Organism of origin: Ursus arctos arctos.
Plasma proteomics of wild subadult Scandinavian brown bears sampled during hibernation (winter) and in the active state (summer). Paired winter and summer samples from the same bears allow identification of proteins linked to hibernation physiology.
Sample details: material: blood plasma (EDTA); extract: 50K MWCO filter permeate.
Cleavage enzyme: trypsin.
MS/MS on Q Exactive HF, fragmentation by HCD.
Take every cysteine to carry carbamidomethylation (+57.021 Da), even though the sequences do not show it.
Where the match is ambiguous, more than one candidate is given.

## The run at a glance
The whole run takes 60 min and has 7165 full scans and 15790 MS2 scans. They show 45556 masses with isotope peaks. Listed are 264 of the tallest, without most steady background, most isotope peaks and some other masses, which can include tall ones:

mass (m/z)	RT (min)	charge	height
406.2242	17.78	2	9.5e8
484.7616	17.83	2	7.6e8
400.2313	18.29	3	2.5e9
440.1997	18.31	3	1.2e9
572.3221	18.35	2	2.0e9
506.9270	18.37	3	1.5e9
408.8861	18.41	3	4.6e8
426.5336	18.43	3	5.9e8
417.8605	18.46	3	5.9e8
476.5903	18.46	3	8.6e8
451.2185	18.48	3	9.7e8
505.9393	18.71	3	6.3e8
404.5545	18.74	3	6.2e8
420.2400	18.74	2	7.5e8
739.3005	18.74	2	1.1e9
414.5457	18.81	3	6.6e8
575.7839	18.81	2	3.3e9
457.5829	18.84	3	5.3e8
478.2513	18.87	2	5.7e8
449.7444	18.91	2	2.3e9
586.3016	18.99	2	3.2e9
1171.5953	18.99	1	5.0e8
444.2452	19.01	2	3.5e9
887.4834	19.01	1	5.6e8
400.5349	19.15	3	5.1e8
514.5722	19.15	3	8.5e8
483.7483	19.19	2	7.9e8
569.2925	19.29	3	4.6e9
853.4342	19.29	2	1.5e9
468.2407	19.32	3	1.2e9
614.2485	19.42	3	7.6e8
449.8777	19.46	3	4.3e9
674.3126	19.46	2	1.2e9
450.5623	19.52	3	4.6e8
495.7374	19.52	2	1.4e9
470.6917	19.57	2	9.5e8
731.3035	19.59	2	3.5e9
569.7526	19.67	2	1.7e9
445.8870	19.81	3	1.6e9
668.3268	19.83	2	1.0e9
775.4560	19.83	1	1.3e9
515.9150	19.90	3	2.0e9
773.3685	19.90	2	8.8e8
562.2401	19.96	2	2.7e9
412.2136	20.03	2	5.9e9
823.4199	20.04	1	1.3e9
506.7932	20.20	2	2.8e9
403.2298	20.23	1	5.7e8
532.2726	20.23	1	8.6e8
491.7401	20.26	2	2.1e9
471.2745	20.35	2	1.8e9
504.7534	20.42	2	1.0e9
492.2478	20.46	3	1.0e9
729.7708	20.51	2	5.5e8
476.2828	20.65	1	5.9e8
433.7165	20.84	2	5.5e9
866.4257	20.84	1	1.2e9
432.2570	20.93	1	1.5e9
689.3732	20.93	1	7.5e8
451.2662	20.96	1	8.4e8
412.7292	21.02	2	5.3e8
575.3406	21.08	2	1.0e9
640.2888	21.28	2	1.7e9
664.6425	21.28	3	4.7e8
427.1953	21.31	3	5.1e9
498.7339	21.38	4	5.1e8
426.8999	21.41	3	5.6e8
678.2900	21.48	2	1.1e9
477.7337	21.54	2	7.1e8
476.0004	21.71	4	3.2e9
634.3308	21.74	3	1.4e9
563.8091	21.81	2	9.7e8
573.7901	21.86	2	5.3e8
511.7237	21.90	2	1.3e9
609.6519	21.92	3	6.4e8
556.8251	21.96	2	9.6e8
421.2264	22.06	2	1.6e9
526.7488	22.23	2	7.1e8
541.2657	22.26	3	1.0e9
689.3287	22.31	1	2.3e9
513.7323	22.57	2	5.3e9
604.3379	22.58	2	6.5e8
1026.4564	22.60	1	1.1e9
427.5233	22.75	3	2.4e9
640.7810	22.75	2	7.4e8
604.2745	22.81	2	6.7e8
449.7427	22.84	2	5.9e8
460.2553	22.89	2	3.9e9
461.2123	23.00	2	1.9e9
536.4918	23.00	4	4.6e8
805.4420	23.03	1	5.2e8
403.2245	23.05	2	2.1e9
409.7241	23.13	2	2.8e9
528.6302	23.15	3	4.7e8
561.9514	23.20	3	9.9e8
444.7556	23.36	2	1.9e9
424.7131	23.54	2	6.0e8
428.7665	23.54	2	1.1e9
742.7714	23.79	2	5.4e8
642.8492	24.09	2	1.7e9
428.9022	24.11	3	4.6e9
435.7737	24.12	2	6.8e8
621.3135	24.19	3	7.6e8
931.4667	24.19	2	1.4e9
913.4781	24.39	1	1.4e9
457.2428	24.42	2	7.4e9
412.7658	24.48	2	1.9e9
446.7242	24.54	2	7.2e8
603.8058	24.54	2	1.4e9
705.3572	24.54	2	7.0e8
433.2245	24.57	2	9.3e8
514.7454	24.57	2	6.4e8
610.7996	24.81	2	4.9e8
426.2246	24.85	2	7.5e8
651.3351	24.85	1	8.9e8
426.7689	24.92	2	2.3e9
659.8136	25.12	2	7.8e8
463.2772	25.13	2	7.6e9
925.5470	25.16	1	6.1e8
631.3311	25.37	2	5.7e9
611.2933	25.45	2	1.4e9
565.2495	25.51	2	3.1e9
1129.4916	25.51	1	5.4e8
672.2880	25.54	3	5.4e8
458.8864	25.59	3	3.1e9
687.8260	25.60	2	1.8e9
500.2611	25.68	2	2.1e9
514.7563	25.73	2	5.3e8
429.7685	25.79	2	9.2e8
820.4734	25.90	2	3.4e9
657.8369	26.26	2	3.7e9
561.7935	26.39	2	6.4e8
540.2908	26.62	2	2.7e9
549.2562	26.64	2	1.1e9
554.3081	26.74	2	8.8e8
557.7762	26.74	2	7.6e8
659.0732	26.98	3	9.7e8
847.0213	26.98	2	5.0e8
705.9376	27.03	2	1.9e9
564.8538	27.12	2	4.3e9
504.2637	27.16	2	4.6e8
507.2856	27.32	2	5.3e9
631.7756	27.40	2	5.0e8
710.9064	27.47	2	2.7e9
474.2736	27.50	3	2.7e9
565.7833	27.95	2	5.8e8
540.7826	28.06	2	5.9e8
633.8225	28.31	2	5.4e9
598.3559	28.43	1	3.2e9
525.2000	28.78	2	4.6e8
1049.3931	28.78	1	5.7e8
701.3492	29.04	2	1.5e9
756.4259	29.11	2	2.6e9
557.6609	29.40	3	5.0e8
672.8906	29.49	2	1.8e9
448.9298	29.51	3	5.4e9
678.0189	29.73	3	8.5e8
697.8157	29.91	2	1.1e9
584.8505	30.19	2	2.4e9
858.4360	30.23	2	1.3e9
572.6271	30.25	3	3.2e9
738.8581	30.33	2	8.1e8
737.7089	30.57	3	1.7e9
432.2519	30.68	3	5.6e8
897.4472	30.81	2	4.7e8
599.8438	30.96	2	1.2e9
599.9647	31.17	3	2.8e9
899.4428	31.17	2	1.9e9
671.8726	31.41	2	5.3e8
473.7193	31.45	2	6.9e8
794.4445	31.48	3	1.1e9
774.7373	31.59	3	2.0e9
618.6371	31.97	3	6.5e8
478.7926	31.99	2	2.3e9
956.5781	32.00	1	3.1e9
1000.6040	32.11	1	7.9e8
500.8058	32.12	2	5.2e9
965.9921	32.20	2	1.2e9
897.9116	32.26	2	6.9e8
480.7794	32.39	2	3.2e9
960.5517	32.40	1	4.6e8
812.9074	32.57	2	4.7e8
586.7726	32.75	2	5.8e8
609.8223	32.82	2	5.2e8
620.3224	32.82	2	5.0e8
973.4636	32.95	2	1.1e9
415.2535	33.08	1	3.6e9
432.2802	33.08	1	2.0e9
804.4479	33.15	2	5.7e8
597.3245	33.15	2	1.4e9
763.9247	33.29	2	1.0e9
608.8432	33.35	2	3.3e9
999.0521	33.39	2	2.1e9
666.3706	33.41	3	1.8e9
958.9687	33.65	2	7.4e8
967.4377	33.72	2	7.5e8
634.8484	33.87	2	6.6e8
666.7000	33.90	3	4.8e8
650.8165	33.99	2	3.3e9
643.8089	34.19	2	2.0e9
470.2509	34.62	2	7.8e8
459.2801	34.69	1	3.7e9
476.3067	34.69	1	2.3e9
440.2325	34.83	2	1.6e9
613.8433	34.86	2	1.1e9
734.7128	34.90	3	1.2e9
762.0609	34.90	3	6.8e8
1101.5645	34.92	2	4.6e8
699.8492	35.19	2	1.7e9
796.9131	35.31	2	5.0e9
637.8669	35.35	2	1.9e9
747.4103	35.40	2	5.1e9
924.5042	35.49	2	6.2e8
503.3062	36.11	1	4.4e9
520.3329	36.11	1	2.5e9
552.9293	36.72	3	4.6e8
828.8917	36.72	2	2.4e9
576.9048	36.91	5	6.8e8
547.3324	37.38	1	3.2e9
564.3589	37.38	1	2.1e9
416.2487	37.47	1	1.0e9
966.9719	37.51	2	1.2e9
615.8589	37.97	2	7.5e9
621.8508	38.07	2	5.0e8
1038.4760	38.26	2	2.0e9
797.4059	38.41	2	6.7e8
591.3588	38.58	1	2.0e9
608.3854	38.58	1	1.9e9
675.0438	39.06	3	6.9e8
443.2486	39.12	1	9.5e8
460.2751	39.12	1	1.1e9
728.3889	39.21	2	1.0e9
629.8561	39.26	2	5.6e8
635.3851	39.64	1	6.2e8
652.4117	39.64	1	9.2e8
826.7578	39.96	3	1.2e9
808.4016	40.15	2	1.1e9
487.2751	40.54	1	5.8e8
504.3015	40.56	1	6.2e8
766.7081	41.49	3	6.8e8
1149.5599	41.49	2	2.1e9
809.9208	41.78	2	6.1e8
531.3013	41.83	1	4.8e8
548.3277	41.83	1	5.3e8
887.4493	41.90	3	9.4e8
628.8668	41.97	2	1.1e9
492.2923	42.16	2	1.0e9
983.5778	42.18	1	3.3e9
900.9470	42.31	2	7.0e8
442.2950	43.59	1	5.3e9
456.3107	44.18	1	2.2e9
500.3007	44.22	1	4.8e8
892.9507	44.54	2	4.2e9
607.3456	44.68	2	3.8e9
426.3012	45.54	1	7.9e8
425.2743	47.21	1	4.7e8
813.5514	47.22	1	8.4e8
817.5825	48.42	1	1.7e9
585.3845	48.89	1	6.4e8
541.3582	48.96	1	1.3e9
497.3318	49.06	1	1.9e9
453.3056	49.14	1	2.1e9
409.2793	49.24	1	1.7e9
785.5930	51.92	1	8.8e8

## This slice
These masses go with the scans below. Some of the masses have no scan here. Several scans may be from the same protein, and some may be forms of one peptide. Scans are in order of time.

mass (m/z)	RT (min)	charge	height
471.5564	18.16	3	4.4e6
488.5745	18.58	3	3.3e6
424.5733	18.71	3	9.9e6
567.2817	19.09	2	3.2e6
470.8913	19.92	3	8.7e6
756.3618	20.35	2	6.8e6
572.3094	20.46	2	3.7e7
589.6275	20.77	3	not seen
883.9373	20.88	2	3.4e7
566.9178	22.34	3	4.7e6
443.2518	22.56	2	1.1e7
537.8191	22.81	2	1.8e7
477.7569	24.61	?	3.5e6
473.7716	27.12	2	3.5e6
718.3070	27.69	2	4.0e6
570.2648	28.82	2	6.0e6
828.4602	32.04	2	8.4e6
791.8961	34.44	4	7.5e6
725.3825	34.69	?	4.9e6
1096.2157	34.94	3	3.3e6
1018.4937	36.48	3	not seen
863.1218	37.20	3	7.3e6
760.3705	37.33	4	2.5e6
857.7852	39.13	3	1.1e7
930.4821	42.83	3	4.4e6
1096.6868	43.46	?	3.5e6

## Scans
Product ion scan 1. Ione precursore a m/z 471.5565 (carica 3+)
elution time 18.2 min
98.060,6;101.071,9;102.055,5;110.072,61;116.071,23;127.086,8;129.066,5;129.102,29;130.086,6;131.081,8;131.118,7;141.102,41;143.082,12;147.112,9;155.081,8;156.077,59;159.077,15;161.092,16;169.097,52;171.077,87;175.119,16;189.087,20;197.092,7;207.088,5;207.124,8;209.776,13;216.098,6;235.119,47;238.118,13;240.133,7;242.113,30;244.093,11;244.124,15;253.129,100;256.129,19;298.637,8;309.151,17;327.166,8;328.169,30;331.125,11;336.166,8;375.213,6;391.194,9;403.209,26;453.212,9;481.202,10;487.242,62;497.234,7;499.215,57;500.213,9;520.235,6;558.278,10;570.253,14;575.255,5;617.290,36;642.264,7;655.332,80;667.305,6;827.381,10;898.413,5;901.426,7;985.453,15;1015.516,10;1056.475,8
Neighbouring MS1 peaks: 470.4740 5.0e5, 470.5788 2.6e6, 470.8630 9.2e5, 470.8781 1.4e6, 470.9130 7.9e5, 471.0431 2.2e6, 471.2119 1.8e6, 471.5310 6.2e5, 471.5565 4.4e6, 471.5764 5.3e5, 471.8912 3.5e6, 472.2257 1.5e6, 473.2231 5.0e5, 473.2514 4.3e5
Labelled peaks: {"y1 +H": 156.077, "y2 +P": 253.129, "y4 +PH": 487.242, "y4 2+": 244.124, "y5 +A": 558.278, "y6 +P": 655.332, "y6 2+": 328.169, "y8 +GD": 827.381, "y9 +A": 898.413, "y10 +S": 985.453, "b2 +ST": 189.087, "y2-H2O": 235.119, "b2-H2O": 171.077, "b3-H2O": 242.113, "b6-H2O": 497.234, "a2": 161.092, "internal AG-CO": 101.071, "internal AG": 129.066, "internal AS-CO": 131.081, "internal AP-CO": 141.102, "internal AS": 159.077, "internal AP": 169.097, "internal SAG": 216.098, "internal PAS-H2O": 238.118, "internal APA": 240.133, "internal AGD": 244.093, "internal PAS": 256.129, "internal APAS": 327.166, "internal SAGD": 331.125, "internal PAPH": 403.209, "internal PASAGD": 499.215, "imm H": 110.072}
Suggested sequence: STAPASAGDPAPHPH
Match probability: 99%
Could also be: none
Source protein: Coagulation factor X (F10, A0A452R3F7, Ursus americanus)

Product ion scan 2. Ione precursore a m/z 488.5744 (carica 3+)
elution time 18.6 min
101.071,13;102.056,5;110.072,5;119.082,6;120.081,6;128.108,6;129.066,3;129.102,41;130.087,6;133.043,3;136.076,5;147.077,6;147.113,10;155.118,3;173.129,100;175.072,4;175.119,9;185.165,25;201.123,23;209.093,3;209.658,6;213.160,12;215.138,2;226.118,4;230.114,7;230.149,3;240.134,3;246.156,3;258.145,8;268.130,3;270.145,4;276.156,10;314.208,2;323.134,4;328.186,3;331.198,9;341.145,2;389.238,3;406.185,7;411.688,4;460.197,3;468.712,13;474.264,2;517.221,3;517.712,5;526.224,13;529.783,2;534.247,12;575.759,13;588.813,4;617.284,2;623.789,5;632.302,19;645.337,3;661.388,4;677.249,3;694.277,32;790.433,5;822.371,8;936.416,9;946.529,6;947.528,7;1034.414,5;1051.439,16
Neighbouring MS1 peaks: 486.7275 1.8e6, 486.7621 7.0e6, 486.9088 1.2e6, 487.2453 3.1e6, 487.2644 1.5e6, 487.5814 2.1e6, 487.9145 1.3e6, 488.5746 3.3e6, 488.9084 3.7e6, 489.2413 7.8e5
Labelled peaks: {"y1 +R": 175.119, "y2 +A": 246.156, "y3 +C": 406.185, "y4 +Q": 534.247, "y5 +C": 694.277, "y6 +K": 822.371, "y6 2+": 411.688, "y7 +N": 936.416, "y7 2+": 468.712, "y8 +D": 1051.439, "y8 2+": 526.224, "y9 2+ +V": 575.759, "y10 2+ +L": 632.302, "b2 +TV": 201.123, "b3 +L": 314.208, "y4-NH3": 517.221, "y5-NH3": 677.249, "y7-NH3 2+": 460.197, "y8-NH3": 1034.414, "y8-NH3 2+": 517.712, "y10-NH3 2+": 623.789, "a2": 173.129, "internal VL-CO": 185.165, "internal VL": 213.160, "internal LVD": 328.186, "imm Q": 101.071, "imm C(cam)": 133.043}
Suggested sequence: TVLVDNKCQCAR
Match probability: 99%
Could also be: none
Source protein: Joining chain of multimeric IgA and IgM (JCHAIN, A0A452QYQ7, Ursus americanus)

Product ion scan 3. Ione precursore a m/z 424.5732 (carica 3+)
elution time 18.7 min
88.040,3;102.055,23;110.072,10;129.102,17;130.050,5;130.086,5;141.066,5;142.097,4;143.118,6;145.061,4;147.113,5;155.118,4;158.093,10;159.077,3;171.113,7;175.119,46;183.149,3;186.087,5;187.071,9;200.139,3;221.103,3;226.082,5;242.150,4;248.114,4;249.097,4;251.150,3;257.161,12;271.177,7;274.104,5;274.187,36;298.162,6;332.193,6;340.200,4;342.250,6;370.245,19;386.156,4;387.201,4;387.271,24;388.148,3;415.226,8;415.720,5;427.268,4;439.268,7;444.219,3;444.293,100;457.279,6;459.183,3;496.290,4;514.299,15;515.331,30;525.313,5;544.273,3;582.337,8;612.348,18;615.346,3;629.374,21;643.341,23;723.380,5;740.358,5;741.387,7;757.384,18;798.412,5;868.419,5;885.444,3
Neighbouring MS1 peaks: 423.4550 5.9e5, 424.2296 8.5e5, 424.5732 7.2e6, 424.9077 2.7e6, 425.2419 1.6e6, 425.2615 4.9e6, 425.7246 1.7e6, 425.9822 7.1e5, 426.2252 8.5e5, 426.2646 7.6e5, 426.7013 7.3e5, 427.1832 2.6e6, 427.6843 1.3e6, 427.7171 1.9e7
Labelled peaks: {"y1 +R": 175.119, "y2 +V": 274.187, "y3 +L": 387.271, "y4 +G": 444.293, "y5 +A": 515.331, "y6 +N": 629.374, "b2 +KA": 200.139, "b3 +A": 271.177, "b4 +V": 370.245, "b5 +S": 457.279, "b6 +G": 514.299, "b7 +E": 643.341, "b8 +N": 757.384, "b10 +AG": 885.444, "y1-NH3": 158.093, "y2-NH3": 257.161, "y4-NH3": 427.268, "y6-NH3": 612.348, "y7-NH3": 741.387, "y8-NH3": 798.412, "b5-H2O": 439.268, "b6-H2O": 496.290, "b8-NH3": 740.358, "b10-NH3": 868.419, "a4": 342.250, "a7": 615.346, "internal AV-CO": 143.118, "internal SG": 145.061, "internal GE-CO": 159.077, "internal AV": 171.113, "internal NA": 186.087, "internal GE": 187.071, "internal AAV": 242.150, "internal SGE": 274.104, "internal SGEN": 388.148, "imm E": 102.055}
Suggested sequence: KAAVSGENAGLVR
Match probability: 99%
Could also be: none
Source protein: Inter-alpha-trypsin inhibitor heavy chain H1 (ITIH1, A0A8M1FNZ0, Ursus maritimus)

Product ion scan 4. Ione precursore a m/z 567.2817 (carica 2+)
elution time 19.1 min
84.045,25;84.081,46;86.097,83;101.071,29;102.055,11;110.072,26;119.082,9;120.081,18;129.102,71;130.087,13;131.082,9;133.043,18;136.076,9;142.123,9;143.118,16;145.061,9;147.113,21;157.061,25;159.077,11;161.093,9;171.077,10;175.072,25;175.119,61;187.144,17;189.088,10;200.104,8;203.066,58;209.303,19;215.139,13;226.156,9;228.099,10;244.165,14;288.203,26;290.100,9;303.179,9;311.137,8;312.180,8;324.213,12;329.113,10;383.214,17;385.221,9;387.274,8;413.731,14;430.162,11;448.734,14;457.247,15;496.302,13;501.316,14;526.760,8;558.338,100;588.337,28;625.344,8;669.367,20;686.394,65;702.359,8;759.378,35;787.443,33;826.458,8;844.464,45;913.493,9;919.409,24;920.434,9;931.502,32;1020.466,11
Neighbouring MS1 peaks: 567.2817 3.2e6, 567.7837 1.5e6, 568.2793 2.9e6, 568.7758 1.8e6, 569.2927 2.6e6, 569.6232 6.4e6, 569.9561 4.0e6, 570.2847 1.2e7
Labelled peaks: {"y1 +R": 175.119, "y2 +L": 288.203, "y3 +V": 387.274, "y4 +N": 501.316, "y5 +G": 558.338, "y6 +Q": 686.394, "y7 +T": 787.443, "y8 +G": 844.464, "y9 +S": 931.502, "b2 +SD": 203.066, "b3 +S": 290.100, "y6-NH3": 669.367, "y7-H2O 2+": 385.221, "y8-H2O": 826.458, "y8-H2O 2+": 413.731, "y9-H2O": 913.493, "y9-H2O 2+": 457.247, "b4-H2O": 329.113, "b5-H2O": 430.162, "a2": 175.072, "internal GT-CO": 131.082, "internal SG": 145.061, "internal GT": 159.077, "imm Q-NH3": 84.045, "imm L/I": 86.097, "imm Q": 101.071}
Suggested sequence: SDSGTQGNVLR
Match probability: 99%
Could also be: none
Source protein: Complement component C7 (C7, A0A384C8U8, Ursus maritimus)

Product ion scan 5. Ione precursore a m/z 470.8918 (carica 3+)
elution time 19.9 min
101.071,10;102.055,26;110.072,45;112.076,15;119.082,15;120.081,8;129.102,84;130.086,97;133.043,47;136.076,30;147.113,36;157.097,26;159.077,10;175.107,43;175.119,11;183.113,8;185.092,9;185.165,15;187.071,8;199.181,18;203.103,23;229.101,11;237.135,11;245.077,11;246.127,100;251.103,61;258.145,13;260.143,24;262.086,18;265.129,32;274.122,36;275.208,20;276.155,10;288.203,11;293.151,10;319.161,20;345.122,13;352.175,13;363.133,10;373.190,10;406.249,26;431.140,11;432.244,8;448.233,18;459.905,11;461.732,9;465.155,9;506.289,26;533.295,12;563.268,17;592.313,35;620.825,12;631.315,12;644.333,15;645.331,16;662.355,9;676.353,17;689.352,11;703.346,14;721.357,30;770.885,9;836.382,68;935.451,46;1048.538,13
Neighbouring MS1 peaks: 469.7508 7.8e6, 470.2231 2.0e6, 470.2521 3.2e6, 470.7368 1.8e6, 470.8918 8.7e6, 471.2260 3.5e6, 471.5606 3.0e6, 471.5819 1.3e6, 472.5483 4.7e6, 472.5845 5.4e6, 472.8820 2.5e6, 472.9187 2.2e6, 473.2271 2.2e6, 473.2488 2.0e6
Labelled peaks: {"y1 +K": 147.113, "y2 +K": 275.208, "y3 +M": 406.249, "y5 +GE": 592.313, "y6 +E": 721.357, "y7 +D": 836.382, "y8 +V": 935.451, "y9 +L": 1048.538, "b2 +TT": 203.103, "b3 +C": 363.133, "y1-H2O": 129.102, "y1-NH3": 130.086, "y6-H2O": 703.346, "y6-H2O 2+": 352.175, "b2-H2O": 185.092, "b3-H2O": 345.122, "a2": 175.107, "internal CLV": 373.190, "internal DEGE": 431.140, "imm E": 102.055, "imm C(cam)": 133.043}
Suggested sequence: TTCLVDEGEMKK
Match probability: 99%
Could also be: none
Source protein: Inter-alpha-trypsin inhibitor heavy chain H1 (ITIH1, A0A8M1FNZ0, Ursus maritimus)

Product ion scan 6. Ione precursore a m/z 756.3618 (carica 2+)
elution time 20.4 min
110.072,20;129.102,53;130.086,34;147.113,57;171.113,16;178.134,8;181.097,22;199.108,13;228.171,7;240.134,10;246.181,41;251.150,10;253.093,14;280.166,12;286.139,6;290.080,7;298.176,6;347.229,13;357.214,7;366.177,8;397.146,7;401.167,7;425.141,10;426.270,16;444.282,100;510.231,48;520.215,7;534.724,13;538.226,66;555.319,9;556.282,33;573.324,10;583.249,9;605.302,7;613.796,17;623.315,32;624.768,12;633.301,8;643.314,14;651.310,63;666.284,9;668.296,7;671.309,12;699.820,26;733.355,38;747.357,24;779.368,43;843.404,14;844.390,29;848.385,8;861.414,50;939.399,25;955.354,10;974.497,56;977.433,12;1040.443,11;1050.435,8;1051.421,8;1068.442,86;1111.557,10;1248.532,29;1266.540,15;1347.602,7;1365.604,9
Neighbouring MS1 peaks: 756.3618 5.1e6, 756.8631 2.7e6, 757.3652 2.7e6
Labelled peaks: {"y1 +K": 147.113, "y2 +V": 246.181, "y3 +T": 347.229, "y4 +P": 444.282, "y5 +E": 573.324, "y6 +C": 733.355, "y7 +Q": 861.414, "y8 +L": 974.497, "y9 +H": 1111.557, "y9 2+": 556.282, "y10 2+ +D": 613.796, "y11 2+ +D": 671.309, "y12 2+ +G": 699.820, "b2 +LG": 171.113, "b3 +D": 286.139, "b4 +D": 401.167, "b5 +H": 538.226, "b6 +L": 651.310, "b7 +Q": 779.368, "b8 +C": 939.399, "b9 +E": 1068.442, "b9 2+": 534.724, "b10 2+ +P": 583.249, "b11 +T": 1266.540, "b12 +V": 1365.604, "y1-H2O": 129.102, "y1-NH3": 130.086, "y2-H2O": 228.171, "y4-H2O": 426.270, "y5-H2O": 555.319, "y7-H2O": 843.404, "y7-NH3": 844.390, "b5-H2O": 520.215, "b6-H2O": 633.301, "b9-H2O": 1050.435, "b9-NH3": 1051.421, "b11-H2O": 1248.532, "b11-H2O 2+": 624.768, "b12-H2O": 1347.602, "a5": 510.231, "a6": 623.315, "a9": 1040.443, "p-H2O 2+": 747.357, "internal PT-H2O": 181.097, "internal PT": 199.108, "internal HL": 251.150, "internal DH": 253.093, "internal PTV-H2O": 280.166, "internal CE": 290.080, "internal PTV": 298.176, "internal DHL": 366.177, "internal GDDH": 425.141, "imm H": 110.072}
Suggested sequence: LGDDHLQCEPTVK
Match probability: 99%
Could also be: none
Source protein: Vitamin K-dependent protein C (PROC, A0A452R9Y6, Ursus americanus)

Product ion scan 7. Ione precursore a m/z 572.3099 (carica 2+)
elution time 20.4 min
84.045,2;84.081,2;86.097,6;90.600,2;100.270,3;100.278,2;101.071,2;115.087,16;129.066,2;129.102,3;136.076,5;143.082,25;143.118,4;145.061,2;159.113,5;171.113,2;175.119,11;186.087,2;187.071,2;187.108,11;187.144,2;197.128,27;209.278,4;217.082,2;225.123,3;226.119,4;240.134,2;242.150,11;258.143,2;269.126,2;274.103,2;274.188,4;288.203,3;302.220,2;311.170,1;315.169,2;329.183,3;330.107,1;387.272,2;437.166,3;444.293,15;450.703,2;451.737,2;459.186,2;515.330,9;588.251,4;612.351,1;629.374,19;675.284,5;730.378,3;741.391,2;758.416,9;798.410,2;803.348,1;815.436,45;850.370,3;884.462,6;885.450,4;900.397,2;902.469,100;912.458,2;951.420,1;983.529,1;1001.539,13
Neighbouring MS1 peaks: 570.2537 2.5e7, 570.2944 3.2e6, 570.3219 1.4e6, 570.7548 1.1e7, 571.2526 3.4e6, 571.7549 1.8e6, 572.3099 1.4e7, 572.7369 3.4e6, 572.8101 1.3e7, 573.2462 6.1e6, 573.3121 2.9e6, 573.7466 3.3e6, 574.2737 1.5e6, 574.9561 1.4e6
Relative to scan 3, this peptide measures about 128.09 Da lighter. The peaks in common include that scan's y1, y2, y3, y4, y5 and y6. Moved by the same mass: scan 3's b3 to 143.082 (b2 here), b4 to 242.150 (b3 here), b5 to 329.183 (b4 here).
Labelled peaks: {"y1 +R": 175.119, "y2 +V": 274.188, "y3 +L": 387.272, "y4 +G": 444.293, "y5 +A": 515.330, "y6 +N": 629.374, "y7 +E": 758.416, "y8 +G": 815.436, "y9 +S": 902.469, "y9 2+": 451.737, "y10 +V": 1001.539, "b2 +AA": 143.082, "b3 +V": 242.150, "b4 +S": 329.183, "y6-NH3": 612.351, "y7-NH3": 741.391, "y8-NH3": 798.410, "y9-H2O": 884.462, "y9-NH3": 885.450, "y10-H2O": 983.529, "b4-H2O": 311.170, "a2": 115.087, "internal AG-CO": 101.071, "internal AG": 129.066, "internal AV-CO": 143.118, "internal SG": 145.061, "internal VS-CO": 159.113, "internal AV": 171.113, "internal NA": 186.087, "internal GE": 187.071, "internal VS": 187.108, "internal AVS-H2O": 240.134, "internal AVS": 258.143, "internal SGE": 274.103, "internal AVSG": 315.169, "imm E-H2O": 84.045, "imm L/I": 86.097}
Suggested sequence: AAVSGENAGLVR
Match probability: 99%
Could also be: none
Source protein: Inter-alpha-trypsin inhibitor heavy chain H1 (ITIH1, A0A8M1FNZ0, Ursus maritimus)

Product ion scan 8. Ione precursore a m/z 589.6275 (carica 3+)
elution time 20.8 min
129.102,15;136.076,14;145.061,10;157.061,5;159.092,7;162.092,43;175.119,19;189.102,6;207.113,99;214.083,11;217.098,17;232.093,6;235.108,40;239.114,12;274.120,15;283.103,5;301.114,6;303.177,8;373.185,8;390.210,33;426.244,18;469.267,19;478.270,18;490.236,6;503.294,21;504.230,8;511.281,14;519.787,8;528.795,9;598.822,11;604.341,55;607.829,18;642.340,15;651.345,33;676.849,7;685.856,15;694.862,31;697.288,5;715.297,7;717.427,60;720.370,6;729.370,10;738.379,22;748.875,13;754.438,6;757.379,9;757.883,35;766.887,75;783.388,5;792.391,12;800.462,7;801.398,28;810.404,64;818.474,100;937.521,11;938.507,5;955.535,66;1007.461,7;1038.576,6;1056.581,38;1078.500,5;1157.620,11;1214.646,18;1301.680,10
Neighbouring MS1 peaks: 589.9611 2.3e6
Labelled peaks: {"y1 +R": 175.119, "y3 +GA": 303.177, "y4 +S": 390.210, "y5 +I": 503.294, "y6 +T": 604.341, "y7 +L": 717.427, "y8 +T": 818.474, "y9 +H": 955.535, "y9 2+": 478.270, "y10 +T": 1056.581, "y10 2+": 528.795, "y11 +T": 1157.620, "y12 +G": 1214.646, "y12 2+": 607.829, "y13 +S": 1301.680, "y13 2+": 651.345, "y14 2+ +S": 694.862, "y15 2+ +S": 738.379, "y16 2+ +G": 766.887, "y17 2+ +S": 810.404, "b2 +FS": 235.108, "y4-NH3": 373.185, "y8-H2O": 800.462, "y9-H2O": 937.521, "y9-NH3": 938.507, "y9-H2O 2+": 469.267, "y10-H2O": 1038.576, "y10-H2O 2+": 519.787, "y12-H2O 2+": 598.822, "y13-H2O 2+": 642.340, "y14-H2O 2+": 685.856, "y15-H2O 2+": 729.370, "y16-H2O 2+": 757.883, "y17-H2O 2+": 801.398, "b2-H2O": 217.098, "b3-H2O": 274.120, "a2": 207.113, "internal SG": 145.061, "internal SGS-H2O": 214.083, "internal SGS": 232.093, "internal TH": 239.114}
Suggested sequence: FSGSSSGTTHTLTISGAR
Match probability: 75%
Could also be: none

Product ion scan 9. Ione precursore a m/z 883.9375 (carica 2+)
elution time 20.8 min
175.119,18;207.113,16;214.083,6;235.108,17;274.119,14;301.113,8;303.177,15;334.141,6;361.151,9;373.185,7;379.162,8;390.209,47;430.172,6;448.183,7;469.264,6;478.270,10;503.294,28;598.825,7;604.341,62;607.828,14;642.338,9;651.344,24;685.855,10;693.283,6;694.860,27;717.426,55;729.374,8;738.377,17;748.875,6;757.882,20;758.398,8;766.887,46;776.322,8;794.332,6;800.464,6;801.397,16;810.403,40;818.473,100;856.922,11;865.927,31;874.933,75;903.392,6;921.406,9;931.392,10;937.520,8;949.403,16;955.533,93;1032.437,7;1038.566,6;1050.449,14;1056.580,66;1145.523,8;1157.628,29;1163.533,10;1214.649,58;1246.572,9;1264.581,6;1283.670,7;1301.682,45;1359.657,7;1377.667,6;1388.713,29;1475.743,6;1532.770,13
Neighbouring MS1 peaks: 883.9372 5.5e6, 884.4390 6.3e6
Labelled peaks: {"y1 +R": 175.119, "y3 +GA": 303.177, "y4 +S": 390.209, "y5 +I": 503.294, "y6 +T": 604.341, "y7 +L": 717.426, "y8 +T": 818.473, "y9 +H": 955.533, "y9 2+": 478.270, "y10 +T": 1056.580, "y11 +T": 1157.628, "y12 +G": 1214.649, "y12 2+": 607.828, "y13 +S": 1301.682, "y13 2+": 651.344, "y14 +S": 1388.713, "y14 2+": 694.860, "y15 +S": 1475.743, "y15 2+": 738.377, "y16 +G": 1532.770, "y16 2+": 766.887, "y17 2+ +S": 810.403, "b2 +FS": 235.108, "b4 +GS": 379.162, "b10": 949.403, "b11 +T": 1050.449, "b12 +L": 1163.533, "b13 +T": 1264.581, "b14 +I": 1377.667, "y4-NH3": 373.185, "y8-H2O": 800.464, "y9-H2O": 937.520, "y9-H2O 2+": 469.264, "y10-H2O": 1038.566, "y12-H2O 2+": 598.825, "y13-H2O": 1283.670, "y13-H2O 2+": 642.338, "y14-H2O 2+": 685.855, "y15-H2O 2+": 729.374, "y16-H2O 2+": 757.882, "y17-H2O 2+": 801.397, "b3-H2O": 274.119, "b4-H2O": 361.151, "b5-H2O": 448.183, "b8-H2O": 693.283, "b9-H2O": 794.332, "b10-H2O": 931.392, "b11-H2O": 1032.437, "b12-H2O": 1145.523, "b13-H2O": 1246.572, "b14-H2O": 1359.657, "a2": 207.113, "a10": 921.406, "p-H2O 2+": 874.933}
Suggested sequence: FSGSSSGTTHTLTISGAR
Match probability: 75%
Could also be: none

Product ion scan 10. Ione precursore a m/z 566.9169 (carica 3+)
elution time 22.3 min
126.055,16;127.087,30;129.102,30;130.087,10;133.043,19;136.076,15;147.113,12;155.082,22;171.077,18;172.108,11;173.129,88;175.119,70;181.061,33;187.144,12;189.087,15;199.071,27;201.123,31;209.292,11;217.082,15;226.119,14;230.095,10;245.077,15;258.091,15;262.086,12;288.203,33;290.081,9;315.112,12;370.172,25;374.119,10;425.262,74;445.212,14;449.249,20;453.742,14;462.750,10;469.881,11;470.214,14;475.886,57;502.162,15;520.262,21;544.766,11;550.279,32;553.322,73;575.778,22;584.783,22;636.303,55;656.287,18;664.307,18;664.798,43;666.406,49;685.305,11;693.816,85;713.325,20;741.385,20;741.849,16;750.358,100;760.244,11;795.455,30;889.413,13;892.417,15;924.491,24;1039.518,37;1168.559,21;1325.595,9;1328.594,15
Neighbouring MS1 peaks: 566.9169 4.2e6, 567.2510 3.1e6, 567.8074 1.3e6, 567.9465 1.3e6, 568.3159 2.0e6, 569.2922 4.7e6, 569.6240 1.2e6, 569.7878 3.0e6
Labelled peaks: {"y1 +R": 175.119, "y2 +L": 288.203, "y3 +H": 425.262, "y4 +Q": 553.322, "y5 +L": 666.406, "y6 +E": 795.455, "y7 +E": 924.491, "y7 2+": 462.750, "y8 +D": 1039.518, "y8 2+": 520.262, "y9 +E": 1168.559, "y9 2+": 584.783, "y10 +C": 1328.594, "y10 2+": 664.798, "y11 2+ +P": 713.325, "y11 3+": 475.886, "b2 +ES": 217.082, "y7-H2O 2+": 453.742, "y9-H2O 2+": 575.778, "y10-NH3 2+": 656.287, "b2-H2O": 199.071, "a2": 189.087, "internal GP-CO": 127.087, "internal GP": 155.082, "internal PC-CO": 230.095, "internal ED": 245.077, "internal PC": 258.091, "internal CE-CO": 262.086, "internal CE": 290.081, "internal GPC": 315.112, "internal EDE": 374.119, "internal PCED": 502.162, "internal PCEDEE": 760.244, "imm C(cam)": 133.043}
Suggested sequence: ESGPCEDEELQHLR
Match probability: 99%
Could also be: none
Source protein: Complement component C7 (C7, A0A384C8U8, Ursus maritimus)

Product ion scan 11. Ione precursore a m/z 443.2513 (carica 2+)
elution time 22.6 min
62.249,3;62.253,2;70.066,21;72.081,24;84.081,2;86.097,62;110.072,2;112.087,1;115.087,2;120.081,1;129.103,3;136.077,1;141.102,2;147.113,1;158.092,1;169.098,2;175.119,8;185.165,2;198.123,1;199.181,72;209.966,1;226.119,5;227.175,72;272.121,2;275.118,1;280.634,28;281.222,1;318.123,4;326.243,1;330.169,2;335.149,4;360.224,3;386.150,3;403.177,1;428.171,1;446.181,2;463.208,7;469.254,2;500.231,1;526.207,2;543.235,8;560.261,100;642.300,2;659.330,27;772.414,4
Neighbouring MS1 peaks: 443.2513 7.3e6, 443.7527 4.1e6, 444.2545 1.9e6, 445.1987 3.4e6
Labelled peaks: {"y1 +R": 175.119, "y2 +C": 335.149, "y3 +Q": 463.208, "y4 +P": 560.261, "y4 2+": 280.634, "y5 +V": 659.330, "y5 2+": 330.169, "y6 +L": 772.414, "b2 +LL": 227.175, "b3 +V": 326.243, "y1-NH3": 158.092, "y2-NH3": 318.123, "y3-NH3": 446.181, "y4-NH3": 543.235, "y4-NH3 2+": 272.121, "y5-NH3": 642.300, "a2": 199.181, "internal PQ-CO": 198.123, "internal PQ": 226.119, "internal PQC": 386.150, "imm P": 70.066, "imm V": 72.081, "imm L/I": 86.097, "imm R-NH3": 112.087}
Suggested sequence: LLVPQCR
Match probability: 99%
Could also be: none
Source protein: Pulmonary surfactant-associated protein B (SFTPB, A0A384CVA8, Ursus maritimus)

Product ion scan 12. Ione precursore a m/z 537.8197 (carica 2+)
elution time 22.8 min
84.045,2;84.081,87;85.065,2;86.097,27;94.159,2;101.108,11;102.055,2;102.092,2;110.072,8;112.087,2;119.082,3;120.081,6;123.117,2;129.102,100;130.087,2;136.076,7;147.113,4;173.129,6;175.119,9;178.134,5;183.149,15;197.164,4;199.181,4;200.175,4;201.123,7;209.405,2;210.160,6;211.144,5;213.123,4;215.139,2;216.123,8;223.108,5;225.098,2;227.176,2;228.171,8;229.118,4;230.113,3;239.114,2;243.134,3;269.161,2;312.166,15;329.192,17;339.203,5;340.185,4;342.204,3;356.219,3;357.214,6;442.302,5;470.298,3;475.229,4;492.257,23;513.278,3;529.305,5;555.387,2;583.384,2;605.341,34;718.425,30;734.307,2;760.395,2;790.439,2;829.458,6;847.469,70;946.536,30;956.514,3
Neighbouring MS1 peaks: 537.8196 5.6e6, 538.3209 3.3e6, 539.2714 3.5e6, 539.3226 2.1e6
Labelled peaks: {"y1 +R": 175.119, "y3 +PG": 329.192, "y4 +Y": 492.257, "y5 +L": 605.341, "y6 +I": 718.425, "y7 +E": 847.469, "y8 +V": 946.536, "b2 +KV": 228.171, "b3 +E": 357.214, "b4 +I": 470.298, "b5 +L": 583.384, "y3-NH3": 312.166, "y4-NH3": 475.229, "y7-H2O": 829.458, "b2-H2O": 210.160, "b2-NH3": 211.144, "b3-H2O": 339.203, "b3-NH3": 340.185, "a1": 101.108, "a2": 200.175, "a4": 442.302, "a5": 555.387, "p-NH3 2+": 529.305, "internal IL-CO": 199.181, "internal VE-CO": 201.123, "internal EI-CO": 215.139, "internal IL": 227.176, "internal VE": 229.118, "internal EI": 243.134, "internal VEI": 342.204, "internal EIL": 356.219, "imm E-H2O": 84.045, "imm K-NH3": 84.081, "imm L/I": 86.097, "imm E": 102.055, "imm R-NH3": 112.087, "imm Y": 136.076}
Suggested sequence: KVEILYPGR
Match probability: 99%
Could also be: none
Source protein: Complement component C6 (C6, A0A452RW31, Ursus americanus)

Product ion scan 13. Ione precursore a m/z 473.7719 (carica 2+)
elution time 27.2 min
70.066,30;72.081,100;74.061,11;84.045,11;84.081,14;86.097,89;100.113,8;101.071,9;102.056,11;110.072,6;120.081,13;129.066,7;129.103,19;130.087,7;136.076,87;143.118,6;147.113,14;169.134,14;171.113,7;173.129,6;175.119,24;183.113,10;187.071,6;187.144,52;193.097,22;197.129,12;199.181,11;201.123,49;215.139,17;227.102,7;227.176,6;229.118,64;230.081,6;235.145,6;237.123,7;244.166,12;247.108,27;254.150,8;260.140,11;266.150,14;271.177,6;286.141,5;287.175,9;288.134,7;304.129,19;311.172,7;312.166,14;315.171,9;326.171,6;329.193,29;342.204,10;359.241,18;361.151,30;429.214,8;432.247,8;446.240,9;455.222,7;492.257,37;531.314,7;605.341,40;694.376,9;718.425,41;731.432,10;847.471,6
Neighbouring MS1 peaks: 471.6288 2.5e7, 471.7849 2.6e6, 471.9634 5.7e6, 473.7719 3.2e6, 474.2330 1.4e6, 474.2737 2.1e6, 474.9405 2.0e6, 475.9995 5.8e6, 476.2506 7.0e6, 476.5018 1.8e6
Relative to scan 12, the neutral mass is about 128.10 Da lighter. The peaks in common include scan 12's y1, y3, y4, y5, y6 and y7. Moved by the same mass: that scan's b3 to 229.118 (b2 here), b4 to 342.204 (b3 here).
Labelled peaks: {"y1 +R": 175.119, "y3 +PG": 329.193, "y4 +Y": 492.257, "y5 +L": 605.341, "y6 +I": 718.425, "y7 +E": 847.471, "b2 +VE": 229.118, "b3 +I": 342.204, "y3-NH3": 312.166, "a2": 201.123, "internal IL-CO": 199.181, "internal IL": 227.176, "imm P": 70.066, "imm V": 72.081, "imm E-H2O": 84.045, "imm L/I": 86.097, "imm E": 102.056, "imm Y": 136.076}
Suggested sequence: VEILYPGR
Match probability: 99%
Could also be: none
Source protein: Complement component C6 (C6, A0A452RW31, Ursus americanus)

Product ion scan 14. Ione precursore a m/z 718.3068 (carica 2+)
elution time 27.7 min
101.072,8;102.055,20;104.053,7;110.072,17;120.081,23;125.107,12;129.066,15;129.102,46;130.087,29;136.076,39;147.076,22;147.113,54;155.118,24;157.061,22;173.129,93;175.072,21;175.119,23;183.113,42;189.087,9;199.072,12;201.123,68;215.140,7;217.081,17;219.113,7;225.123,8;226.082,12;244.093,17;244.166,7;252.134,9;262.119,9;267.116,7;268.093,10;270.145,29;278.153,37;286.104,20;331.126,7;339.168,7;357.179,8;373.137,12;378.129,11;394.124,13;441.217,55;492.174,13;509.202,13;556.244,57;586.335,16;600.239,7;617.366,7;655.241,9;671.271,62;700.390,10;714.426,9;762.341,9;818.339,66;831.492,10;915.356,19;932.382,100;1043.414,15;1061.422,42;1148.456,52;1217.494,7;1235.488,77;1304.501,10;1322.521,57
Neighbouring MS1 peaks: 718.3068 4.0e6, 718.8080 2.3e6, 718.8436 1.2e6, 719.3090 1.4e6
Labelled peaks: {"y1 +K": 147.113, "y2 +M": 278.153, "y3 +Y": 441.217, "y4 +D": 556.244, "y5 +D": 671.271, "y6 +F": 818.339, "y7 +N": 932.382, "y8 +E": 1061.422, "y9 +S": 1148.456, "y10 +S": 1235.488, "y11 +S": 1322.521, "b2 +LS": 201.123, "y1-H2O": 129.102, "y1-NH3": 130.087, "y7-NH3": 915.356, "y8-H2O": 1043.414, "y11-H2O": 1304.501, "b2-H2O": 183.113, "b3-H2O": 270.145, "b4-H2O": 357.179, "a2": 173.129, "internal SS-CO": 147.076, "internal SS-H2O": 157.061, "internal SS": 175.072, "internal SE-CO": 189.087, "internal SE-H2O": 199.072, "internal SE": 217.081, "internal EN-H2O": 226.082, "internal EN": 244.093, "internal NF": 262.119, "internal SEN": 331.126, "internal FDD": 378.129, "internal DDY": 394.124, "internal NFDD": 492.174, "imm E": 102.055, "imm M": 104.053, "imm F": 120.081, "imm Y": 136.076}
Suggested sequence: LSSSENFDDYMK
Match probability: 99%
Could also be: none
Source protein: Fatty acid binding protein 4 (FABP4, A0A452R1U3, Ursus americanus)

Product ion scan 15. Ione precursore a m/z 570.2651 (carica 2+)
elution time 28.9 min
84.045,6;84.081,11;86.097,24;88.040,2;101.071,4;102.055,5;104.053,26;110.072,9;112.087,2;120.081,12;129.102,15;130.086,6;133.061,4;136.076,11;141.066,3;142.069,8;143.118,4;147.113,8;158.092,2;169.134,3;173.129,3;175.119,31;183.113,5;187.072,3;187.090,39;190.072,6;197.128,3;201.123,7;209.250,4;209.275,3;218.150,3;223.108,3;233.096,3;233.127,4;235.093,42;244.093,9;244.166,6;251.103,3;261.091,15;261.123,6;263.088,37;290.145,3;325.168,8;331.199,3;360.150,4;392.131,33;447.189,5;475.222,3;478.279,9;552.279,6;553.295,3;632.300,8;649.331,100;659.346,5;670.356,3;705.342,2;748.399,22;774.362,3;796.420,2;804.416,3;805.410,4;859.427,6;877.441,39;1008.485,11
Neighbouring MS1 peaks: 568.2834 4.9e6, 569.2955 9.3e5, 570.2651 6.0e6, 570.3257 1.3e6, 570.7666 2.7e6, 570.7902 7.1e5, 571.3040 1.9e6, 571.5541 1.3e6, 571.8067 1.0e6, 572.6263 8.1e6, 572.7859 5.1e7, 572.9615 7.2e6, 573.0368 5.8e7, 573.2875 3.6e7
Labelled peaks: {"y1 +R": 175.119, "y2 +D": 290.145, "y4 +YV": 552.279, "y5 +P": 649.331, "y5 2+": 325.168, "y6 +V": 748.399, "y7 +E": 877.441, "y8 +M": 1008.485, "b2 +MM": 263.088, "b3 +E": 392.131, "y1-NH3": 158.092, "y5-NH3": 632.300, "y7-H2O": 859.427, "a2": 235.093, "internal VP-CO": 169.134, "internal VP": 197.128, "internal ME-CO": 233.096, "internal PY-CO": 233.127, "internal ME": 261.091, "internal PY": 261.123, "internal PYVD": 475.222, "imm E-H2O": 84.045, "imm D": 88.040, "imm E": 102.055, "imm M": 104.053, "imm R-NH3": 112.087, "imm Y": 136.076}
Suggested sequence: MMEVPYVDR
Match probability: 99%
Could also be: none
Source protein: Coagulation factor X (F10, A0A452R3F7, Ursus americanus)

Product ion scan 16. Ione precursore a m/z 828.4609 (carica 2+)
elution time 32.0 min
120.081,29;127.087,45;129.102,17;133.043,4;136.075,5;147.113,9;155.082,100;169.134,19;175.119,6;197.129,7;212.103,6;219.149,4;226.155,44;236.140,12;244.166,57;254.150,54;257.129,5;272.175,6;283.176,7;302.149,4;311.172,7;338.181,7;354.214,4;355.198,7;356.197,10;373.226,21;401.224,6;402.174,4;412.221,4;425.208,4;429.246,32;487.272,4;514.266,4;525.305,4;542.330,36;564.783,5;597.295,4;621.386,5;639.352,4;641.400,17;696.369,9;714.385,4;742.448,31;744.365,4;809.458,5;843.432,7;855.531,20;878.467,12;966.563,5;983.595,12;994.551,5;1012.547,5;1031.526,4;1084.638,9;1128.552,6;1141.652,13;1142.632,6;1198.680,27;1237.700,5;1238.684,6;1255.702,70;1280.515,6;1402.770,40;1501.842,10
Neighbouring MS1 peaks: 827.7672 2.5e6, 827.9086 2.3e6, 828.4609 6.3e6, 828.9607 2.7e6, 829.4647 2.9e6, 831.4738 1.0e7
Labelled peaks: {"y1 +K": 147.113, "y10 2+": 542.330, "y11 +D": 1198.680, "y12 +G": 1255.702, "y13 +F": 1402.770, "b2 +[+26.0157]-LN": 254.150, "y1-H2O": 129.102, "y12-H2O": 1237.700, "y12-NH3": 1238.684, "b2-H2O": 236.140, "a2": 226.155, "a3": 373.226, "imm F": 120.081}
Suggested sequence: [+26.0157]-LNFGDDIPSALRIAK
Match probability: 35%
Could also be: none
Source protein: E3 ubiquitin-protein ligase CHIP (STUB1, A0A452RBA4, Ursus americanus), if the peptide is right

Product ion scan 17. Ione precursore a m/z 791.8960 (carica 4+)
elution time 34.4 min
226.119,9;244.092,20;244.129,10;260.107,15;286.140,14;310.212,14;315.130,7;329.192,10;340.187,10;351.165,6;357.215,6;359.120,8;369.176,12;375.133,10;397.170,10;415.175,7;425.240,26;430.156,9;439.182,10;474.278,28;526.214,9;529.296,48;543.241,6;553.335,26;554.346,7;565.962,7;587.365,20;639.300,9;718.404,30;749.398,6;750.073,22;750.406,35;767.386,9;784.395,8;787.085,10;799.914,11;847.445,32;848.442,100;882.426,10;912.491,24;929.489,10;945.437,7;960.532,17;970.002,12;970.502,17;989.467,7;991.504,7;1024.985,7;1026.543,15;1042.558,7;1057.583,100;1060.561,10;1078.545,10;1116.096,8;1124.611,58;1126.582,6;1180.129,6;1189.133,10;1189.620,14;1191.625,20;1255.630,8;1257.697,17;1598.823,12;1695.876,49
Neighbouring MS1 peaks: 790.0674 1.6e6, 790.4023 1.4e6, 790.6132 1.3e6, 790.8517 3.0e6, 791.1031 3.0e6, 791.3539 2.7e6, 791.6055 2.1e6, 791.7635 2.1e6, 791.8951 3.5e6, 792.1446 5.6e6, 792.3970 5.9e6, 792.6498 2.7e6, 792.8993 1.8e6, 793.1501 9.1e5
Labelled peaks: {"y4": 474.278, "y5 +L": 587.365, "y6 +M": 718.404, "y7 +E": 847.445, "y8 +L": 960.532, "y9 +P": 1057.583, "y9 2+": 529.296, "y11 +SL": 1257.697, "y14 +PED": 1598.823, "y14 2+": 799.914, "y15 +P": 1695.876, "y15 2+": 848.442, "y15 3+": 565.962, "y16 2+ +K": 912.491, "y17 2+ +D": 970.002, "y18 2+ +I": 1026.543, "y20 2+ +PV": 1124.611, "y20 3+": 750.073, "y21 2+ +E": 1189.133, "b3 +GMA": 260.107, "b4 +D": 375.133, "y20-NH3 2+": 1116.096, "y21-H2O 2+": 1180.129, "b18-H2O 2+": 945.437, "internal DQ": 244.092, "internal DK": 244.129, "internal DGL": 286.140, "internal PVI": 310.212, "internal ADQ": 315.130, "internal LEP": 340.187, "internal IDK": 357.215, "internal DQD": 359.120, "internal PVID": 425.240, "internal ADQD": 430.156, "internal PPED": 439.182, "internal PPEDS": 526.214, "internal PVIDK": 553.335, "internal PPEDSL": 639.300, "y20 3+ M+1": 750.406, "y17 2+ M+1": 970.502}
Suggested sequence: GMADQDGLEPVIDKPPEDSLPLEMLGNRK
Match probability: 99%
Could also be: none
Source protein: Inter-alpha-trypsin inhibitor heavy chain H1 (ITIH1, A0A8M1FNZ0, Ursus maritimus)

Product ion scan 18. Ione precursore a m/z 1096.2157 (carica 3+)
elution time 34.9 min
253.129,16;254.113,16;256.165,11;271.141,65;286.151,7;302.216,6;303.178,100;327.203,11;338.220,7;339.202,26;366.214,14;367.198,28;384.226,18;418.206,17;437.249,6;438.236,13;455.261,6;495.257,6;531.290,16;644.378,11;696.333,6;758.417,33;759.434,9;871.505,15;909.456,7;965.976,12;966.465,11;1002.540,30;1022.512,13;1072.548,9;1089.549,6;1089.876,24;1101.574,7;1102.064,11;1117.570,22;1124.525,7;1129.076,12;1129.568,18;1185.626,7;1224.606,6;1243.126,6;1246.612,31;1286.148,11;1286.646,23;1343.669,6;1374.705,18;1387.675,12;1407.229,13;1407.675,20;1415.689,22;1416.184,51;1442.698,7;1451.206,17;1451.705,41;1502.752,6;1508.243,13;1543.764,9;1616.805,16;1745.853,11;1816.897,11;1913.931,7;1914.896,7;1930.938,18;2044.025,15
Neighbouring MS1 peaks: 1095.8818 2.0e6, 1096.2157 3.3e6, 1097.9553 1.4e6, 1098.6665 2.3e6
Labelled peaks: {"y2 +QR": 303.178, "y3 +D": 418.206, "y4 +L": 531.290, "y5 +L": 644.378, "y6 +N": 758.417, "y7 +I": 871.505, "y8 +M": 1002.540, "y9 +D": 1117.570, "y10 +E": 1246.612, "y11 +K": 1374.705, "y12 +Q": 1502.752, "y13 +N": 1616.805, "y14 +E": 1745.853, "y15 +A": 1816.897, "y16 +N": 1930.938, "y16 2+": 965.976, "y17 +L": 2044.025, "y17 2+": 1022.512, "y19 2+ +NV": 1129.076, "y20 2+ +L": 1185.626, "y22 2+ +SN": 1286.148, "y23 2+ +D": 1343.669, "y25 2+ +GS": 1415.689, "y26 2+ +A": 1451.206, "b3 +QAA": 271.141, "b4 +L": 384.226, "b5 +A": 455.261, "y2-NH3": 286.151, "y16-NH3": 1913.931, "y26-NH3 2+": 1442.698, "b3-H2O": 253.129, "b3-NH3": 254.113, "b4-H2O": 366.214, "b4-NH3": 367.198, "b5-H2O": 437.249, "b5-NH3": 438.236, "b6-NH3": 495.257, "b8-H2O": 696.333, "b12-H2O": 1124.525, "b15-NH3": 1451.705, "p-H2O 3+": 1089.549, "p-NH3 3+": 1089.876, "internal AAL": 256.165, "internal LNV": 327.203, "y19 2+ M+1": 1129.568, "y22 2+ M+1": 1286.646, "y25 2+ M+1": 1416.184}
Suggested sequence: QAALAGSDSNLNVLNAENQKEDMINLLDQR with an M+2 precursor
Match probability: 60%
Could also be: QAALAGSDSN[+0.9840]LNVLNAENQKEDMINLLDQR with an M+1 precursor, 35%
Source protein: Golgi membrane protein 1 isoform X1 (GOLM1, A0A8M1F238, Ursus maritimus)

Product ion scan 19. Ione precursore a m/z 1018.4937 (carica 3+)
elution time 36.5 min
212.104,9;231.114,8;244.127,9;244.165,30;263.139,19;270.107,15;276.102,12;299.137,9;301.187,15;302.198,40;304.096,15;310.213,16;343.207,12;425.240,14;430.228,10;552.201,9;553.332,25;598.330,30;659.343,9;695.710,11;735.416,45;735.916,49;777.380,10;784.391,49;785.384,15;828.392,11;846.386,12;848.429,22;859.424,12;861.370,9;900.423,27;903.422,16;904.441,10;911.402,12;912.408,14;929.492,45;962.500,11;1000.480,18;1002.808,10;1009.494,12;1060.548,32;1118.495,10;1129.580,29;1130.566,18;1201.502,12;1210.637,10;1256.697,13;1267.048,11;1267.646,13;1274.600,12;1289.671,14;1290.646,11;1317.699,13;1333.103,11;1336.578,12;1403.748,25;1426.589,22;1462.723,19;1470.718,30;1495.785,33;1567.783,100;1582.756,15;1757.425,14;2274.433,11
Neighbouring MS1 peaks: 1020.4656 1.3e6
Labelled peaks: {"y8": 929.492, "y13": 1470.718, "y14 +P": 1567.783, "y14 2+": 784.391, "y15 2+ +K": 848.429, "y17 2+ +ID": 962.500, "y19 2+ +PV": 1060.548, "y23 2+": 1267.646, "b3 +GM[+15.9949]A": 276.102, "b15": 1582.756, "b3-CH4SO": 212.104, "internal PVI": 310.213, "internal PVID": 425.240, "internal PVIDK": 553.332}
Suggested sequence: GM[+15.9949]ADQDGLEPVIDKPPEDSLPLEMLGNR with an M+1 precursor
Match probability: 90%
Could also be: none
Source protein: Inter-alpha-trypsin inhibitor heavy chain H1 (ITIH1, A0A8M1FNZ0, Ursus maritimus)

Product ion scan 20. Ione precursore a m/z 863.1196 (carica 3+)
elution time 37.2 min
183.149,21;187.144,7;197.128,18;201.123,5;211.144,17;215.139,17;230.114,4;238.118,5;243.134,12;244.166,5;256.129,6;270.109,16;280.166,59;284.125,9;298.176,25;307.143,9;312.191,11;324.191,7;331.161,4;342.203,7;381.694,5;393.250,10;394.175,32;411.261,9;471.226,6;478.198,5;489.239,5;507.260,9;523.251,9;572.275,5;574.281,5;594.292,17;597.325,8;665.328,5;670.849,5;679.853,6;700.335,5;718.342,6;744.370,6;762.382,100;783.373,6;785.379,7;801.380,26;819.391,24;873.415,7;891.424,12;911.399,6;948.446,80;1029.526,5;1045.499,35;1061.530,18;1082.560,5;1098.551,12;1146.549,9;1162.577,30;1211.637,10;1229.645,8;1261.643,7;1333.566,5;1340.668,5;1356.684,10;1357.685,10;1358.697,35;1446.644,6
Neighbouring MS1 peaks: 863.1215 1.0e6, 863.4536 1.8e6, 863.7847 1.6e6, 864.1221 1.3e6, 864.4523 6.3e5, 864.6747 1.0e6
Labelled peaks: {"y2 +CK": 307.143, "y3 +S": 394.175, "y4 +I": 507.260, "y5 +S": 594.292, "y6 +A": 665.328, "y7 +P": 762.382, "y7 2+": 381.694, "y8 +E": 891.424, "y9 +G": 948.446, "y10 +L": 1061.530, "y11 +T": 1162.577, "y12 +V": 1261.643, "y13 +P": 1358.697, "y13 2+": 679.853, "b2 +EI": 243.134, "b3 +V": 342.203, "b4 +M[+15.9949]": 489.239, "b6 +TQ": 718.342, "b7 +T": 819.391, "b9 +PL": 1029.526, "b11 +SL": 1229.645, "y7-H2O": 744.370, "y8-H2O": 873.415, "y13-H2O 2+": 670.849, "b3-H2O": 324.191, "b4-H2O": 471.226, "b5-H2O": 572.275, "b6-H2O": 700.335, "b7-H2O": 801.380, "b10-H2O": 1098.551, "b11-H2O": 1211.637, "a2": 215.139, "internal PL-CO": 183.149, "internal PV": 197.128, "internal LS": 201.123, "internal PL": 211.144, "internal TQ": 230.114, "internal PAS-H2O": 238.118, "internal PAS": 256.129, "internal PLS-H2O": 280.166, "internal GEP": 284.125, "internal PLS": 298.176, "internal TPL": 312.191, "internal TQT": 331.161, "internal PLSL": 411.261, "internal M[+15.9949]TQT": 478.198, "internal PVTLGE": 597.325}
Suggested sequence: EIVM[+15.9949]TQTPLSLPVTLGEPASISCK
Match probability: 99%
Could also be: none
Source protein: Ig-like domain-containing protein (A0A452TS99, Ursus maritimus)

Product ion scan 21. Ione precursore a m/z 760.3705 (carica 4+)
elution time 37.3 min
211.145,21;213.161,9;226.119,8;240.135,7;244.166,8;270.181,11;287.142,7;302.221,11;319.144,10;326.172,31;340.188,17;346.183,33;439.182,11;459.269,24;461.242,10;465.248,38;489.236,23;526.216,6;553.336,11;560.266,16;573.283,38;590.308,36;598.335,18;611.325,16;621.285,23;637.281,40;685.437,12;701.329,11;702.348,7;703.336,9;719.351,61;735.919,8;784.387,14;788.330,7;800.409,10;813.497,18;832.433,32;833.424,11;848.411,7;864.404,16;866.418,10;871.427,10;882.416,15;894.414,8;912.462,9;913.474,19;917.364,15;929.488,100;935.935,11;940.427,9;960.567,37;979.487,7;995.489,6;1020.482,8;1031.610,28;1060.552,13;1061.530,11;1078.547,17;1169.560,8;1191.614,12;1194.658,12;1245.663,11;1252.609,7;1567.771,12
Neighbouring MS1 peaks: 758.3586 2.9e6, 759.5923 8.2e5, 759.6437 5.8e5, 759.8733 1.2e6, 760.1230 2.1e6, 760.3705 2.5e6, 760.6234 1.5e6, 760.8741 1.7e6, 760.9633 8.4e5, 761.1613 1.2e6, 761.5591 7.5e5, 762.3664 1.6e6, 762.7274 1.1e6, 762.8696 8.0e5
Labelled peaks: {"y3 +GNR": 346.183, "y4 +L": 459.269, "y5 +M": 590.308, "y6 +E": 719.351, "y7 +L": 832.433, "y8 +P": 929.488, "y8 2+": 465.248, "y14": 1567.771, "y14 2+": 784.387, "y19 2+": 1060.552, "b8": 788.330, "b9 +E": 917.364, "y5-NH3": 573.283, "y5-NH3 2+": 287.142, "y8-NH3": 912.462, "internal LP": 211.145, "internal VI": 213.161, "internal EPV": 326.172, "internal LEP": 340.188, "internal PPED": 439.182, "internal PPEDS": 526.216, "internal PVIDK": 553.336}
Suggested sequence: GMADQDGLEPVIDKPPEDSLPLEMLGNR with an M+2 precursor
Match probability: 90%
Could also be: none
Source protein: Inter-alpha-trypsin inhibitor heavy chain H1 (ITIH1, A0A8M1FNZ0, Ursus maritimus)

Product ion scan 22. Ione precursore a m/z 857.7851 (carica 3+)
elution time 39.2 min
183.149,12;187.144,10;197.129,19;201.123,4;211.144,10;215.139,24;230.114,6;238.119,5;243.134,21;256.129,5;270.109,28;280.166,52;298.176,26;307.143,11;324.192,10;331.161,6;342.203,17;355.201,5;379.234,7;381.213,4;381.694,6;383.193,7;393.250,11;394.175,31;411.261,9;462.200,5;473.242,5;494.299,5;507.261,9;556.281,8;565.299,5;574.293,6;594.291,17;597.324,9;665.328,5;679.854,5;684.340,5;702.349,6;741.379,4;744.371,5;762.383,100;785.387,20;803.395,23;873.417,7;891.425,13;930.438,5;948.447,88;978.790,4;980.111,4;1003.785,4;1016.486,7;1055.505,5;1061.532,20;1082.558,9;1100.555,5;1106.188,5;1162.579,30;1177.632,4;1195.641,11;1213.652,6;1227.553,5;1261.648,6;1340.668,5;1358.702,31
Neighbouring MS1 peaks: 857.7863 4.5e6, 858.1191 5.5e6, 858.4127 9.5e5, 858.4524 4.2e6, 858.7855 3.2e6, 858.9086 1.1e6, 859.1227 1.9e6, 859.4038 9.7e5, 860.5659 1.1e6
Relative to scan 20, this peptide measures about 16.00 Da lighter. The peaks in common include scan 20's y7 2+, y8, y9, y10, y11, y12, y13 and y13 2+. Shifted by that mass: that scan's b4 to 473.242, b6 to 702.349, b7 to 803.395, b11 to 1213.652.
Labelled peaks: {"y2 +CK": 307.143, "y3 +S": 394.175, "y4 +I": 507.261, "y5 +S": 594.291, "y6 +A": 665.328, "y7 +P": 762.383, "y7 2+": 381.694, "y8 +E": 891.425, "y9 +G": 948.447, "y10 +L": 1061.532, "y11 +T": 1162.579, "y12 +V": 1261.648, "y13 +P": 1358.702, "y13 2+": 679.854, "b2 +EI": 243.134, "b3 +V": 342.203, "b4 +M": 473.242, "b5 +T": 574.293, "b6 +Q": 702.349, "b7 +T": 803.395, "b11": 1213.652, "y7-H2O": 744.371, "y8-H2O": 873.417, "y9-H2O": 930.438, "b3-H2O": 324.192, "b5-H2O": 556.281, "b6-H2O": 684.340, "b7-H2O": 785.387, "b10-H2O": 1082.558, "b11-H2O": 1195.641, "a2": 215.139, "internal PL-CO": 183.149, "internal PV": 197.129, "internal LS": 201.123, "internal PL": 211.144, "internal TQ": 230.114, "internal PAS-H2O": 238.119, "internal PAS": 256.129, "internal PLS-H2O": 280.166, "internal PLS": 298.176, "internal TQT": 331.161, "internal PLSL": 411.261, "internal MTQT": 462.200, "internal PVTLGE": 597.324}
Suggested sequence: EIVMTQTPLSLPVTLGEPASISCK
Match probability: 99%
Could also be: none
Source protein: Ig-like domain-containing protein (A0A452TS99, Ursus maritimus)

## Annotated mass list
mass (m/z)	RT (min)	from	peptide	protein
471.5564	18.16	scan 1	STAPASAGDPAPHPH	F10
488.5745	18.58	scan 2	TVLVDNKCQCAR	JCHAIN
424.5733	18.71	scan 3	KAAVSGENAGLVR	ITIH1
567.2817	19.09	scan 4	SDSGTQGNVLR	Complement component C7 (A0A384C8U8)
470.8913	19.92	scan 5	TTCLVDEGEMKK	ITIH1
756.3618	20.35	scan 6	LGDDHLQCEPTVK	PROC
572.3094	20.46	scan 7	AAVSGENAGLVR	ITIH1
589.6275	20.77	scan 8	FSGSSSGTTHTLTISGAR (uncertain)	-
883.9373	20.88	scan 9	FSGSSSGTTHTLTISGAR (uncertain)	-
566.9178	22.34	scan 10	ESGPCEDEELQHLR	Complement component C7 (A0A384C8U8)
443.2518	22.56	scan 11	LLVPQCR	SFTPB
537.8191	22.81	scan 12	KVEILYPGR	Complement component C6 (A0A452RW31)
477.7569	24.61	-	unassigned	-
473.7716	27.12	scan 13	VEILYPGR	Complement component C6 (A0A452RW31)
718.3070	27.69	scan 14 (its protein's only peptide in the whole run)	LSSSENFDDYMK	FABP4 (rests on one peptide)
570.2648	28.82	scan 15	MMEVPYVDR	F10
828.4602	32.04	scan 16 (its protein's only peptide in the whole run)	[+26.0157]-LNFGDDIPSALRIAK (only a guess)	STUB1, if the peptide is right (rests on one peptide)
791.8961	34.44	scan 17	GMADQDGLEPVIDKPPEDSLPLEMLGNRK	ITIH1
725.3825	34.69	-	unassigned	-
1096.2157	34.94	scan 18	QAALAGSDSNLNVLNAENQKEDMINLLDQR with an M+2 precursor (uncertain)	GOLM1
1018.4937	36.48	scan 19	GM[+15.9949]ADQDGLEPVIDKPPEDSLPLEMLGNR with an M+1 precursor	ITIH1
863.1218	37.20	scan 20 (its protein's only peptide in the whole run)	EIVM[+15.9949]TQTPLSLPVTLGEPASISCK	Ig-like domain-containing protein (A0A452TS99) (rests on one peptide)
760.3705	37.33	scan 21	GMADQDGLEPVIDKPPEDSLPLEMLGNR with an M+2 precursor	ITIH1
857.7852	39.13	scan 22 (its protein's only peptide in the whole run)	EIVMTQTPLSLPVTLGEPASISCK	Ig-like domain-containing protein (A0A452TS99) (rests on one peptide)
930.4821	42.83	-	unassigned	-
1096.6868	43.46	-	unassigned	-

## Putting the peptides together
- Scans 1 and 15: 2 peptides of Coagulation factor X (F10, A0A452R3F7, Ursus americanus). These scans cover residues 382-390 and 473-487 of its 487 residues.
- Scans 3, 5, 7, 17, 19 and 21: 5 peptides of Inter-alpha-trypsin inhibitor heavy chain H1 (ITIH1, A0A8M1FNZ0, Ursus maritimus). These scans cover residues 124-136, 537-548 and 612-640 of its 910 residues.
- Scans 4 and 10: 2 peptides of Complement component C7 (C7, A0A384C8U8, Ursus maritimus). These scans cover residues 362-372 and 541-554 of its 898 residues.
- Scans 12 and 13: 2 peptides of Complement component C6 (C6, A0A452RW31, Ursus americanus). These scans cover residues 728-736 of its 739 residues.